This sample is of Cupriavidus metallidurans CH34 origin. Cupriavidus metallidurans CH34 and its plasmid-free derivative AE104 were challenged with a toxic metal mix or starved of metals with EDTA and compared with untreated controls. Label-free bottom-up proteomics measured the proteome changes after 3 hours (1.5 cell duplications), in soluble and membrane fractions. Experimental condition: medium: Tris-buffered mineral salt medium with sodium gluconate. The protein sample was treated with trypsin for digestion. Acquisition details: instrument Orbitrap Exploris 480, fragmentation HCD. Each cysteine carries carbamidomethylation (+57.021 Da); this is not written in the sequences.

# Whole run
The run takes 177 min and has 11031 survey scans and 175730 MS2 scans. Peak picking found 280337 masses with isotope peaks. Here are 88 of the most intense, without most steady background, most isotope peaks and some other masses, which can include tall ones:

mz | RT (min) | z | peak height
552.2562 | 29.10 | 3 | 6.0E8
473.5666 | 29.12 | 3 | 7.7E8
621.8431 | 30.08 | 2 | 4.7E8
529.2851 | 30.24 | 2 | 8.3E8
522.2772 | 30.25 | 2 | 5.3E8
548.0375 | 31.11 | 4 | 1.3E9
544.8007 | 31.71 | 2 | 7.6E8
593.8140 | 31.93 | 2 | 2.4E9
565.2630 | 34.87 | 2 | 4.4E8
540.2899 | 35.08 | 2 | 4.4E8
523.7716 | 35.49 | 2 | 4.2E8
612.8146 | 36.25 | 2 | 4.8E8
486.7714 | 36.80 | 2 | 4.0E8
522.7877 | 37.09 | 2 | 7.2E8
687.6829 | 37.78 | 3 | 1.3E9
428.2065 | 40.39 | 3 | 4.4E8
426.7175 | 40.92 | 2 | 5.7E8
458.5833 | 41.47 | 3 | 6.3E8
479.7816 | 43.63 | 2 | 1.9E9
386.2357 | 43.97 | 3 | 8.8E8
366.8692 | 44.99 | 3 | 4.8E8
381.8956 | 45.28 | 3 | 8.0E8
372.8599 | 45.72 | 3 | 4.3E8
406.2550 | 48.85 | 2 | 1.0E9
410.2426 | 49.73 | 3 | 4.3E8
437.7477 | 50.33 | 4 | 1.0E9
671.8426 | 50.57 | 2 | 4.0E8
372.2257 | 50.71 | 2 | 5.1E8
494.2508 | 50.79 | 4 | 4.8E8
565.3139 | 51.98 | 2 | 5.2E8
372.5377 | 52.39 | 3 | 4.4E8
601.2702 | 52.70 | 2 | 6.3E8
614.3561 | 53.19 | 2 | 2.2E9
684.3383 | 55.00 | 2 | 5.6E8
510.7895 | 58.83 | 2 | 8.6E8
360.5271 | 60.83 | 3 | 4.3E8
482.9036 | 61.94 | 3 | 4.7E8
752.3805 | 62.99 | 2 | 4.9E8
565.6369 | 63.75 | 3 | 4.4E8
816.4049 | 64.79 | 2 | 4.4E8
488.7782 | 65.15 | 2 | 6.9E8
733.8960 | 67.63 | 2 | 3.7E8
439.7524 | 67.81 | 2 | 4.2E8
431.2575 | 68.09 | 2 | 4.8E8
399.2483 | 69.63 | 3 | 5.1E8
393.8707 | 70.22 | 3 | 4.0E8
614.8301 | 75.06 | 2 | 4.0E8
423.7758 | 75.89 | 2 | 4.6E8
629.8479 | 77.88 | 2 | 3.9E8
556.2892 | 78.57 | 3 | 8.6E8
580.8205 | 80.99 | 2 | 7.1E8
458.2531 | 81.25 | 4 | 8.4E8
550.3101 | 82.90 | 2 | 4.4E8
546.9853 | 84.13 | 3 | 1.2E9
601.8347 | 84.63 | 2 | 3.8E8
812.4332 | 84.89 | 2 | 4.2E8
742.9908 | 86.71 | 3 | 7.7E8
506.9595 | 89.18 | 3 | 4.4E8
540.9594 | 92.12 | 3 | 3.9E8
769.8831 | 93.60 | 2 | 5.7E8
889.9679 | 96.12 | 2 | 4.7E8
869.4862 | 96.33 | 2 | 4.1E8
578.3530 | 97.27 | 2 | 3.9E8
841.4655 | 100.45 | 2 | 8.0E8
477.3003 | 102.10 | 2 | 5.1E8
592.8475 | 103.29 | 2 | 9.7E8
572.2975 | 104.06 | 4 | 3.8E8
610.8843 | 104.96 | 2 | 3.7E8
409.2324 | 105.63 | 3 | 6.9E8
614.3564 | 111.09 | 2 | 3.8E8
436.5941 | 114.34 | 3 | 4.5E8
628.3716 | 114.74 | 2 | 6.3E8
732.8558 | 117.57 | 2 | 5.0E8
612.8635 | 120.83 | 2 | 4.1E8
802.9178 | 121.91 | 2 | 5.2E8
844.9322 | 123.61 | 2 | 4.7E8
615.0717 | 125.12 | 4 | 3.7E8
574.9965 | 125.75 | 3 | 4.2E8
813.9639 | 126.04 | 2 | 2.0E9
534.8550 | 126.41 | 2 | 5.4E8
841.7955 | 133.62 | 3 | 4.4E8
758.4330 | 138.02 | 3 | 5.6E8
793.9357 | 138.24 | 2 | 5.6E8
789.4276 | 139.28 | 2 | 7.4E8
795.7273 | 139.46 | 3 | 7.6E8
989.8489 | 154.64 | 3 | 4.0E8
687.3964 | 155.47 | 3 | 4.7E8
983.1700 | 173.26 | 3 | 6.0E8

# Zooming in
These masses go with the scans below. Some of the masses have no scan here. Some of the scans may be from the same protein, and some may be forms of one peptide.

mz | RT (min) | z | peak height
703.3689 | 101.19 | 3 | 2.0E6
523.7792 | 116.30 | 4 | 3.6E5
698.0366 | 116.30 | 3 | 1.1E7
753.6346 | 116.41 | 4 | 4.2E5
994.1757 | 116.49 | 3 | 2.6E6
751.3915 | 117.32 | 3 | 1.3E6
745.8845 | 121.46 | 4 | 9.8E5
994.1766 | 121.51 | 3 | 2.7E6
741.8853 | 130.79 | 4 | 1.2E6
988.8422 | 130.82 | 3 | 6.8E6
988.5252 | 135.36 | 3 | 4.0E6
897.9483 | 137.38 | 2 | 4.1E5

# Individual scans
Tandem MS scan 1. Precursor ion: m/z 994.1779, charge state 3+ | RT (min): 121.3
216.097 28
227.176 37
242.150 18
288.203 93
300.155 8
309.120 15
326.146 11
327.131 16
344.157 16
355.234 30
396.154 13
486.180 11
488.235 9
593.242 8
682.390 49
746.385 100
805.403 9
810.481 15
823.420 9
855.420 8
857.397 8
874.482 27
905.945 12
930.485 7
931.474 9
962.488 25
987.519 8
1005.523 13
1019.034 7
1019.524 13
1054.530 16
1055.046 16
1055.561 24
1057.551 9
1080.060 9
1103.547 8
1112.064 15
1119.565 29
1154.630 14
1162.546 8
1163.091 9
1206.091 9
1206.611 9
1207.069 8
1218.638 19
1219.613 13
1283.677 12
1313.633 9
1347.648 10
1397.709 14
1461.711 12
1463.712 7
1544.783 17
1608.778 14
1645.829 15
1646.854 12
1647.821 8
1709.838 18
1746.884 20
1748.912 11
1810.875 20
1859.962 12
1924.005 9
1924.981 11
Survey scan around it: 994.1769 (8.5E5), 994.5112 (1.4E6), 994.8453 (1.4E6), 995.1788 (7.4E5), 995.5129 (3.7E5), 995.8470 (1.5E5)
Peptide candidates:
  LIQSQSTN[Deamidated]AILTTFNEVNMKPVM[Oxidation]DLR (0.90)
Protein: Dihydrolipoyllysine-residue succinyltransferase component of 2-oxoglutarate dehydrogenase complex (sucB, Q1LLP8)
What each peak is: int QS (216.10), b2 (227.18), int IQ (242.15), y2 (288.20), int N[Deamidated]AI (300.16), int QSQ-H2O (326.15), int QSQ (344.16), b3 (355.23), y6-CH4SO (682.39), y6 (746.39), y7-CH4SO (810.48), y14-CH4SO++ (823.42), y14++ (855.42), y7 (874.48), y15++ (905.95), y16-CH4SO++ (930.49), y16++ (962.49), y8-H2O (987.52), y8 (1005.52), y17++ (1019.03), y9-CH4SO (1055.56), b10 (1057.55), y19-CH4SO++ (1080.06), y19-NH3++ (1103.55), y19++ (1112.06), y9 (1119.57), y10-CH4SO (1154.63), y21++ (1206.09), y10 (1218.64), y11-CH4SO (1283.68), y23++ (1313.63), y12 (1461.71), y13-CH4SO (1544.78), y13 (1608.78), y14-CH4SO (1645.83), y14 (1709.84), y15-CH4SO (1746.88), y15 (1810.88), y16-CH4SO (1859.96)

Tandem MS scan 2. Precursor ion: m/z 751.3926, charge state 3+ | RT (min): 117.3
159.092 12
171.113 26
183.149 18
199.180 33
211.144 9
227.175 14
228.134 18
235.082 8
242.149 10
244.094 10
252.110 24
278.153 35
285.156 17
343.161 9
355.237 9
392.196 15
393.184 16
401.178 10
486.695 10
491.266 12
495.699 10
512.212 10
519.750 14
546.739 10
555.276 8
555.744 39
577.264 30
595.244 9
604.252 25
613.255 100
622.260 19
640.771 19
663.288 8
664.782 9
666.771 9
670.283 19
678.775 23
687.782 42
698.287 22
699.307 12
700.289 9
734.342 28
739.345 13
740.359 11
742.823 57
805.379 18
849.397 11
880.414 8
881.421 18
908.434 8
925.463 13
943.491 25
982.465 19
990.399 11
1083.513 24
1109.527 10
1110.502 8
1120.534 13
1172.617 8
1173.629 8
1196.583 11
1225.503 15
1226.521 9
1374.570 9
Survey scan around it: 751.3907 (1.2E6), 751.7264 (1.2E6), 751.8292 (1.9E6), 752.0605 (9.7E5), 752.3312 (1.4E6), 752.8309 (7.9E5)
Peptide candidates:
  LIQSQSTNAILTTFNEVNMK (0.99)
Protein: Dihydrolipoyllysine-residue succinyltransferase component of 2-oxoglutarate dehydrogenase complex (sucB, Q1LLP8)
What each peak is: a2 (199.18), b2 (227.18), y2 (278.15), int NEV (343.16), b3 (355.24), y3 (392.20), y4 (491.27), y6 (734.34), y7 (881.42), b9-H2O (925.46), b9 (943.49), y8 (982.47), y9 (1083.51), y10 (1196.58)

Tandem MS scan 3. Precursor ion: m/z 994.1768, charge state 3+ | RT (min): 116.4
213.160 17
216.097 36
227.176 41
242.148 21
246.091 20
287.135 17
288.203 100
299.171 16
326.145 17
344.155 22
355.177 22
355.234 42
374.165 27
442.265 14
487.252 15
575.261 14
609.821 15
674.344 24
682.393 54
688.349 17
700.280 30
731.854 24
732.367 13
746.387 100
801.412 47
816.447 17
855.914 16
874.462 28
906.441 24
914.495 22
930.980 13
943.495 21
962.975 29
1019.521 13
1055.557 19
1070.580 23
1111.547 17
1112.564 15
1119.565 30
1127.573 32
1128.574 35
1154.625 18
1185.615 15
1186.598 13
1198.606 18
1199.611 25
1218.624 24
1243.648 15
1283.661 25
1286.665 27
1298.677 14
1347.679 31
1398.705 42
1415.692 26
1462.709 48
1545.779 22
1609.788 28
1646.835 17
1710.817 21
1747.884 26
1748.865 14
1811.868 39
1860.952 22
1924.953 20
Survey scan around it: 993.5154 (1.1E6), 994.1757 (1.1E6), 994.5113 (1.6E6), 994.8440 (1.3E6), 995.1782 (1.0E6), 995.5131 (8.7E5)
The same precursor as scan 1, but 5 min earlier. A modification may sit on another residue here, which would move the fragments between the two sites. The peaks in common include that scan's b2, b3, y2, y6, y9 and y10.
Peptide candidates:
  LIQSQSTNAILTTFN[Deamidated]EVNMKPVM[Oxidation]DLR (0.95)
Protein: Dihydrolipoyllysine-residue succinyltransferase component of 2-oxoglutarate dehydrogenase complex (sucB, Q1LLP8)
What each peak is: int QS (216.10), b2 (227.18), int IQ (242.15), int NM (246.09), int TNA (287.14), y2 (288.20), int NAI (299.17), int QSQ-H2O (326.15), int QSQ (344.16), b3 (355.23), int STNA (374.17), b4 (442.27), y10++ (609.82), y11++ (674.34), y6-CH4SO (682.39), y12++ (731.85), y6 (746.39), y14++ (855.91), y15++ (906.44), y16-CH4SO++ (930.98), b9 (943.50), y16++ (962.98), y17++ (1019.52), y9 (1119.57), y10 (1218.62), y11 (1347.68), y12-CH4SO (1398.71), y12 (1462.71), y13-CH4SO (1545.78), y13 (1609.79), y14 (1710.82), y15 (1811.87), y16-CH4SO (1860.95), y16 (1924.95)

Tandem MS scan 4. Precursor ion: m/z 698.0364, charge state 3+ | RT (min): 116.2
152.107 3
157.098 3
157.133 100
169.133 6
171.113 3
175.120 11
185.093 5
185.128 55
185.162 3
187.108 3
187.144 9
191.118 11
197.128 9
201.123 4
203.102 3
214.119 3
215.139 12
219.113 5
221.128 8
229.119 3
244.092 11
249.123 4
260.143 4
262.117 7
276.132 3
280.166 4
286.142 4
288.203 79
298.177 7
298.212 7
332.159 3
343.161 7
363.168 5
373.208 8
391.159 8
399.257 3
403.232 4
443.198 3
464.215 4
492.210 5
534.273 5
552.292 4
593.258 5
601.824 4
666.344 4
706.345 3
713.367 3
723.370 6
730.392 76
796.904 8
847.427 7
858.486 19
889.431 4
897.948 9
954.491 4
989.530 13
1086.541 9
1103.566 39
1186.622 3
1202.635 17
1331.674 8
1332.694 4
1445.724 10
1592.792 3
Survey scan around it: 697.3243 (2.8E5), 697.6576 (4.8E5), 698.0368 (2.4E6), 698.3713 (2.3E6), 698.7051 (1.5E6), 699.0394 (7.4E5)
Peptide candidates:
  AILTTFNEVNMKPVMDLR (0.99)
Protein: Dihydrolipoyllysine-residue succinyltransferase component of 2-oxoglutarate dehydrogenase complex (sucB, Q1LLP8)
What each peak is: a2 (157.13), int PV-CO (169.13), y1 (175.12), int TT-H2O (185.09), b2 (185.13), int LT-CO (187.14), int PV (197.13), int EV-CO (201.12), int TT (203.10), int VN (214.12), int LT (215.14), int TF-CO (221.13), int EV (229.12), int NE (244.09), int TF (249.12), int MK (260.14), int FN (262.12), y2 (288.20), b3 (298.21), int NEV (343.16), int TFN (363.17), int FNE (391.16), b4 (399.26), y3 (403.23), int PVMD (443.20), int TTFN (464.22), int TFNE (492.21), y4 (534.27), y9++ (552.29), y10++ (601.82), y11++ (666.34), y6-NH3 (713.37), y12++ (723.37), y6 (730.39), y13++ (796.90), y14++ (847.43), y7 (858.49), y15-NH3++ (889.43), y15++ (897.95), y16++ (954.49), b9 (989.53), b10-NH3 (1086.54), b10 (1103.57), y10 (1202.64), y11 (1331.67), y12 (1445.72), y13 (1592.79)

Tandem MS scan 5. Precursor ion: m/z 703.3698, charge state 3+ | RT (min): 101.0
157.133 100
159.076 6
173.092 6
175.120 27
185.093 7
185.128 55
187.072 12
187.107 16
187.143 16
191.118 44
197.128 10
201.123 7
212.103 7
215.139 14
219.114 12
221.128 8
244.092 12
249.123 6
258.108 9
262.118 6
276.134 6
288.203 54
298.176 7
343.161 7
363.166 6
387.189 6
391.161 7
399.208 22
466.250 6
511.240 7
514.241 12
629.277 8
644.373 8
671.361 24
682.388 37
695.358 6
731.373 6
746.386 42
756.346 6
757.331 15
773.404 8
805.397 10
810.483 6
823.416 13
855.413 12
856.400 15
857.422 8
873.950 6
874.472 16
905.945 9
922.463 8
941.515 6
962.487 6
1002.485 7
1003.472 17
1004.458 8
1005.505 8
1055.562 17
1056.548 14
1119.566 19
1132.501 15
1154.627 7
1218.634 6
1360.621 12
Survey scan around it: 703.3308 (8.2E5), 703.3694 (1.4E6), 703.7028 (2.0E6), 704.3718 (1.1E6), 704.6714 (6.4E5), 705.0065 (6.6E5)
Compared with scan 4, the neutral mass is about 16.00 Da heavier. Shared peaks include scan 4's b2, y1 and y2. Shifted by that mass, divided by the ion's charge: that scan's y6 to 746.39, y10 to 1218.63, y14++ to 855.41, y15++ to 905.95, y16++ to 962.49.
Peptide candidates:
  AILTTFNEVNMKPVM[Oxidation]DLR (0.98)
Protein: Dihydrolipoyllysine-residue succinyltransferase component of 2-oxoglutarate dehydrogenase complex (sucB, Q1LLP8)
What each peak is: a2 (157.13), y1 (175.12), b2 (185.13), y2 (288.20), int NEV (343.16), int TFN (363.17), int FNE (391.16), y6-CH4SO (682.39), y6 (746.39), y7-CH4SO (810.48), y14-CH4SO++ (823.42), y14++ (855.41), y15-CH4SO++ (873.95), y15++ (905.95), y16++ (962.49), y9-CH4SO (1055.56), y9 (1119.57), y10-CH4SO (1154.63), y10 (1218.63)

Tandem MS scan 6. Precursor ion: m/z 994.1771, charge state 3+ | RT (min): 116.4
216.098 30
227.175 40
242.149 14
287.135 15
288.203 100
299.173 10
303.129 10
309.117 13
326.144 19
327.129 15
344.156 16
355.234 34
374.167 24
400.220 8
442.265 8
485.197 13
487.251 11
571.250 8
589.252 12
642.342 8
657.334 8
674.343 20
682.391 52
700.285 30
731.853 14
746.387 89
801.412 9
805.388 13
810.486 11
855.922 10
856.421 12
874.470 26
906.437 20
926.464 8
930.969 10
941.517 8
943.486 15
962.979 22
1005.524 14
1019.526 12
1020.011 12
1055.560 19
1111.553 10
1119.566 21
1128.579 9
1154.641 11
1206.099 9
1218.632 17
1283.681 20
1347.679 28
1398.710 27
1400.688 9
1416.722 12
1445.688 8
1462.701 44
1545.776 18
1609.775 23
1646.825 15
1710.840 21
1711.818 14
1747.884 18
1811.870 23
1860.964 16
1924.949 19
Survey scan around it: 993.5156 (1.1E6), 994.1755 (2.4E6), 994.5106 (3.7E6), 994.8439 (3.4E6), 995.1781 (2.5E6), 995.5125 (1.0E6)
Same precursor as scan 3 and at about the same time. Shared peaks include that scan's y12++, y13, y14++, y15, y15++, y16, y16++ and y17++.
Peptide candidates:
  LIQSQSTNAILTTFN[Deamidated]EVNMKPVM[Oxidation]DLR (0.95)
Protein: Dihydrolipoyllysine-residue succinyltransferase component of 2-oxoglutarate dehydrogenase complex (sucB, Q1LLP8)
What each peak is: int QS (216.10), b2 (227.18), int IQ (242.15), int TNA (287.14), y2 (288.20), int NAI (299.17), int SQS (303.13), int QSQ-H2O (326.14), int QSQ (344.16), b3 (355.23), int STNA (374.17), int TNAI (400.22), b4 (442.27), y11-CH4SO++ (642.34), y11++ (674.34), y6-CH4SO (682.39), y12++ (731.85), y6 (746.39), y13++ (805.39), y7-CH4SO (810.49), y14++ (855.92), y14++ M+1 (856.42), y15++ (906.44), b9-NH3 (926.46), y8-CH4SO (941.52), b9 (943.49), y16++ (962.98), y8 (1005.52), y17++ (1019.53), y9-CH4SO (1055.56), y9 (1119.57), y10-CH4SO (1154.64), y21++ (1206.10), y10 (1218.63), y11-CH4SO (1283.68), y11 (1347.68), y12-CH4SO (1398.71), y12-NH3 (1445.69), y12 (1462.70), y13-CH4SO (1545.78), y13 (1609.78), y14-CH4SO (1646.83), y15 (1811.87), y16-CH4SO (1860.96), y16 (1924.95)

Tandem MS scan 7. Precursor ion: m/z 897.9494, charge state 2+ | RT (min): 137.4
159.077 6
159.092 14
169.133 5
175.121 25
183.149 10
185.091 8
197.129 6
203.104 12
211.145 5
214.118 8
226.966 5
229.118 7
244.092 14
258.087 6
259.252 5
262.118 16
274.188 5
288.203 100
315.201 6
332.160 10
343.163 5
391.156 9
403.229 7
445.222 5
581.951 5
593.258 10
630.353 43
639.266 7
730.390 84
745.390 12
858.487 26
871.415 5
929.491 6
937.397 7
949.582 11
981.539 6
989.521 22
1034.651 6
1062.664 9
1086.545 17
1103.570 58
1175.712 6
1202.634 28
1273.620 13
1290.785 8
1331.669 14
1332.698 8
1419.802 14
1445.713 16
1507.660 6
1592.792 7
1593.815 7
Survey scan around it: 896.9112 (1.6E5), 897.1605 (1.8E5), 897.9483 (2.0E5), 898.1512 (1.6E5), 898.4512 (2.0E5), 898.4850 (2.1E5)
Compared with scan 4, this peptide measures about 297.20 Da lighter. Shared peaks include that scan's y2, y3, y6, y7, y10, y11, y12 and y13.
Peptide candidates:
  TTFNEVNMKPVMDLR (0.99)
Protein: Dihydrolipoyllysine-residue succinyltransferase component of 2-oxoglutarate dehydrogenase complex (sucB, Q1LLP8)
What each peak is: int PV-CO (169.13), y1 (175.12), b2-H2O (185.09), int PV (197.13), b2 (203.10), int VN (214.12), int EV (229.12), int NE (244.09), int FN (262.12), y2 (288.20), b3-H2O (332.16), int NEV (343.16), y3 (403.23), b5 (593.26), y6 (730.39), y7 (858.49), b8 (937.40), y8 (989.52), y9-NH3 (1086.55), y9 (1103.57), y10 (1202.63), y11 (1331.67), y12 (1445.71), y13 (1592.79)

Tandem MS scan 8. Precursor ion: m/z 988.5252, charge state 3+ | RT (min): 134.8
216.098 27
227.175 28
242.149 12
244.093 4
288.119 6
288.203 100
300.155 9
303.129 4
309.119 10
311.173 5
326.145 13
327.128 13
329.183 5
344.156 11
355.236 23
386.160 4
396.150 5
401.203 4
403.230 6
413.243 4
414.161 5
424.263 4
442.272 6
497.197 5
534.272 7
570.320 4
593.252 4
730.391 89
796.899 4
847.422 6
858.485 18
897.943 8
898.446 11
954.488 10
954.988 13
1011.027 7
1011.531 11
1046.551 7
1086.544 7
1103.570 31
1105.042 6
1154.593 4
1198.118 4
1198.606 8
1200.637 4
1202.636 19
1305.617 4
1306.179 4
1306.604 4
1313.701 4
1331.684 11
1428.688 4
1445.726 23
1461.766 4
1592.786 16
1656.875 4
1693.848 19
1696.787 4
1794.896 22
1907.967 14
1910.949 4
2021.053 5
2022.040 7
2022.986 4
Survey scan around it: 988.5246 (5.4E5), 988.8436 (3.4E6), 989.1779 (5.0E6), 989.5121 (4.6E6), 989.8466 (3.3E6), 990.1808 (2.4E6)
Against scan 2, this peptide measures about 711.40 Da heavier. Shared peaks include scan 2's b2 and b3. Moved by the same mass: scan 2's y3 to 1103.57 (y9 here), y4 to 1202.64 (y10 here), y6 to 1445.73 (y12 here), y7 to 1592.79 (y13 here), y8 to 1693.85 (y14 here).
Peptide candidates:
  LIQSQSTNAILTTFNEVNMKPVMDLR (0.90)
Protein: Dihydrolipoyllysine-residue succinyltransferase component of 2-oxoglutarate dehydrogenase complex (sucB, Q1LLP8)
What each peak is: int QS (216.10), b2 (227.18), int IQ (242.15), int NE (244.09), y2 (288.20), int SQS (303.13), int IQS-H2O (311.17), int QSQ-H2O (326.15), int IQS (329.18), int QSQ (344.16), b3 (355.24), y3 (403.23), b4 (442.27), y4 (534.27), b5 (570.32), y6 (730.39), y13++ (796.90), y14++ (847.42), y7 (858.49), y15++ (897.94), y15++ M+1 (898.45), y16++ (954.49), y16++ M+1 (954.99), y17++ (1011.03), y17++ M+1 (1011.53), y18++ (1046.55), y9-NH3 (1086.54), y9 (1103.57), y10 (1202.64), y11 (1331.68), y12-NH3 (1428.69), y12 (1445.73), y13 (1592.79), y14 (1693.85), y15 (1794.90), y16 (1907.97), y17 (2021.05), y17 M+1 (2022.04)

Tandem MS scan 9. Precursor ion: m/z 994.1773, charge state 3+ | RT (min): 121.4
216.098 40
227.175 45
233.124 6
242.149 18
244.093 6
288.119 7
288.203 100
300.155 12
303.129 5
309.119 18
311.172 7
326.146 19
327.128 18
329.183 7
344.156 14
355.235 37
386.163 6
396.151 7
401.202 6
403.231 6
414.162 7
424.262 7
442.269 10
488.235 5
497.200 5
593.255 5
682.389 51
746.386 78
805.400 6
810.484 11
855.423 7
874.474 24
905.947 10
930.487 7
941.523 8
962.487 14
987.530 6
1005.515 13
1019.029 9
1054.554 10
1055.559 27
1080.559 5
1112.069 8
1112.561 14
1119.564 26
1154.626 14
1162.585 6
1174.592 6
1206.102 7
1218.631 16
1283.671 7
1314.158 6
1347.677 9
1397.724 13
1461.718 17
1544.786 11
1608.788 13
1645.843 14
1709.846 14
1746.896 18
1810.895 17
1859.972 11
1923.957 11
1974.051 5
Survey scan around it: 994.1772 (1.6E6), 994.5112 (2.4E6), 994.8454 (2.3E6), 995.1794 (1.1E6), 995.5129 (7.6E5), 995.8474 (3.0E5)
Same precursor as scan 6, but 5 min later. A modification may sit on another residue here, which would move the fragments between the two sites. The peaks in common include that scan's b4, y2, y6, y8, y9, y10, y11 and y21++.
Peptide candidates:
  LIQSQSTN[Deamidated]AILTTFNEVNMKPVM[Oxidation]DLR (0.95)
Protein: Dihydrolipoyllysine-residue succinyltransferase component of 2-oxoglutarate dehydrogenase complex (sucB, Q1LLP8)
What each peak is: int QS (216.10), b2 (227.18), int IQ (242.15), int NE (244.09), int TN[Deamidated]A (288.12), y2 (288.20), int N[Deamidated]AI (300.16), int SQS (303.13), int IQS-H2O (311.17), int QSQ-H2O (326.15), int IQS (329.18), int QSQ (344.16), b3 (355.24), int TN[Deamidated]AI (401.20), y3 (403.23), b4 (442.27), y6-CH4SO (682.39), y6 (746.39), y7-CH4SO (810.48), y14++ (855.42), y7 (874.47), y15++ (905.95), y16-CH4SO++ (930.49), y8-CH4SO (941.52), y16++ (962.49), y8 (1005.52), y17++ (1019.03), y18++ (1054.55), y19++ (1112.07), y19++ M+1 (1112.56), y9 (1119.56), y20++ (1162.59), y21++ (1206.10), y10 (1218.63), y11-CH4SO (1283.67), y11 (1347.68), y12-CH4SO (1397.72), y12 (1461.72), y13-CH4SO (1544.79), y13 (1608.79), y14-CH4SO (1645.84), y14 (1709.85), y15-CH4SO (1746.90), y15 (1810.90), y16-CH4SO (1859.97), y16 (1923.96)

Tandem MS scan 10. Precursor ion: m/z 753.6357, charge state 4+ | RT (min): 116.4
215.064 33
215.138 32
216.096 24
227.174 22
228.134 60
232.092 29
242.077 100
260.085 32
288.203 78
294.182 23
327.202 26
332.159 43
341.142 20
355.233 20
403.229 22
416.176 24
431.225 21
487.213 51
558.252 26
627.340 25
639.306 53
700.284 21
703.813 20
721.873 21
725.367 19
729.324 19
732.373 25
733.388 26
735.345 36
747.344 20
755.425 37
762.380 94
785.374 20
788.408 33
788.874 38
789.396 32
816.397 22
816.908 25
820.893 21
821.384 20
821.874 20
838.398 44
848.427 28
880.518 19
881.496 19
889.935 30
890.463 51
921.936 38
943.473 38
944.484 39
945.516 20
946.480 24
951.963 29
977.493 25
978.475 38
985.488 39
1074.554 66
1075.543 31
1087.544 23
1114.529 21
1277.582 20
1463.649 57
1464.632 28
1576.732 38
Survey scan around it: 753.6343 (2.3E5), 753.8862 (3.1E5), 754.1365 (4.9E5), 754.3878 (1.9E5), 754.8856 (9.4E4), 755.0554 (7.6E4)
Peptide candidates:
  LIQSQSTNAILTTFNEVNM[Oxidation]KPVM[Dioxidation]DLR (0.40)
Protein: Dihydrolipoyllysine-residue succinyltransferase component of 2-oxoglutarate dehydrogenase complex (sucB, Q1LLP8), if the peptide is right
What each peak is: b2 (227.17), y2 (288.20), b3 (355.23), y3 (403.23), y12++ (747.34), y6 (762.38), y13++ (820.89), y15-CH4SO++ (889.94), y7 (890.46), y15++ (921.94), b9 (943.47), b9 M+1 (944.48), y16-CH4SO++ (946.48), y16++ (978.48), y9-CH4SO (1087.54)

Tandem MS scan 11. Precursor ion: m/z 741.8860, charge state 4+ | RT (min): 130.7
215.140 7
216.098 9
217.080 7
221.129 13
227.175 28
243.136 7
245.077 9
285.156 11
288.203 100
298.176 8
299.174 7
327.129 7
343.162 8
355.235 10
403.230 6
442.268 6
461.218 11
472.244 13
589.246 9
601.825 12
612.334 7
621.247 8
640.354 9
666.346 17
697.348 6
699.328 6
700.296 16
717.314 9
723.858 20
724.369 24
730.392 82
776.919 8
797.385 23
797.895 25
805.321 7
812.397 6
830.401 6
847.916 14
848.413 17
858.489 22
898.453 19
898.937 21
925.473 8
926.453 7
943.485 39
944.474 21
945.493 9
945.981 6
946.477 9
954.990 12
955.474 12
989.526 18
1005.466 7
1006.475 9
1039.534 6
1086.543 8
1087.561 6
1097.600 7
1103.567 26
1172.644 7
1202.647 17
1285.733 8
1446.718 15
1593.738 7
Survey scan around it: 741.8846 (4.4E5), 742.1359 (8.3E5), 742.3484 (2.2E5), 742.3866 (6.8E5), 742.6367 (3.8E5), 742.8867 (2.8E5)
Against scan 8, this peptide measures about 0.96 Da heavier. Recurring here: scan 8's b3, b4, y2, y3, y6, y7, y9 and y10. Shifted by that mass, divided by the ion's charge: that scan's y12 to 1446.72, y13++ to 797.39, y14++ to 847.92, y16++ to 954.99.
Peptide candidates:
  LIQSQSTNAILTTFN[Deamidated]EVNMKPVMDLR (0.99)
Protein: Dihydrolipoyllysine-residue succinyltransferase component of 2-oxoglutarate dehydrogenase complex (sucB, Q1LLP8)
What each peak is: int LT (215.14), int QS (216.10), int N[Deamidated]E-CO (217.08), b2 (227.18), int N[Deamidated]E (245.08), y2 (288.20), int NAI (299.17), int EVN (343.16), b3 (355.24), y3 (403.23), b4 (442.27), y10++ (601.83), y11++ (666.35), y12++ (723.86), y6 (730.39), y13++ (797.39), y14++ (847.92), y14++ M+1 (848.41), y7 (858.49), b9-H2O (925.47), b9-NH3 (926.45), b9 (943.49), y16-H2O++ (945.98), y16-NH3++ (946.48), y16++ (954.99), y8 (989.53), b10-NH3 (1039.53), y9-NH3 (1086.54), y9 (1103.57), y10 (1202.65), y12 (1446.72)

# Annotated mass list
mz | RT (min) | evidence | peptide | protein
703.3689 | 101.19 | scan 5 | AILTTFNEVNMKPVM[Oxidation]DLR | sucB
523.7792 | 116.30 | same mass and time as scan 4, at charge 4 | AILTTFNEVNMKPVMDLR | sucB
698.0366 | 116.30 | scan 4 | AILTTFNEVNMKPVMDLR | sucB
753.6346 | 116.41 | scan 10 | LIQSQSTNAILTTFNEVNM[Oxidation]KPVM[Dioxidation]DLR (only a guess) | sucB, if the peptide is right
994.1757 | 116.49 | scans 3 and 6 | LIQSQSTNAILTTFN[Deamidated]EVNMKPVM[Oxidation]DLR | sucB
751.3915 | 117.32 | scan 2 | LIQSQSTNAILTTFNEVNMK | sucB
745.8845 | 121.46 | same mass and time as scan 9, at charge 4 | LIQSQSTN[Deamidated]AILTTFNEVNMKPVM[Oxidation]DLR | sucB
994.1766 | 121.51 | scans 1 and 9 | LIQSQSTN[Deamidated]AILTTFNEVNMKPVM[Oxidation]DLR | sucB
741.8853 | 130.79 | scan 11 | LIQSQSTNAILTTFN[Deamidated]EVNMKPVMDLR | sucB
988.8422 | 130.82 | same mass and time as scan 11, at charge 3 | LIQSQSTNAILTTFN[Deamidated]EVNMKPVMDLR | sucB
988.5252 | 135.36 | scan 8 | LIQSQSTNAILTTFNEVNMKPVMDLR | sucB
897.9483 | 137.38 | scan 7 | TTFNEVNMKPVMDLR | sucB

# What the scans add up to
- Scans 1, 2, 3, 4, 5, 6, 7, 8, 9 and 11: 4 peptides of Dihydrolipoyllysine-residue succinyltransferase component of 2-oxoglutarate dehydrogenase complex (sucB, Q1LLP8). These scans cover residues 206-231 of its 419 residues. Scan 10 may belong here too.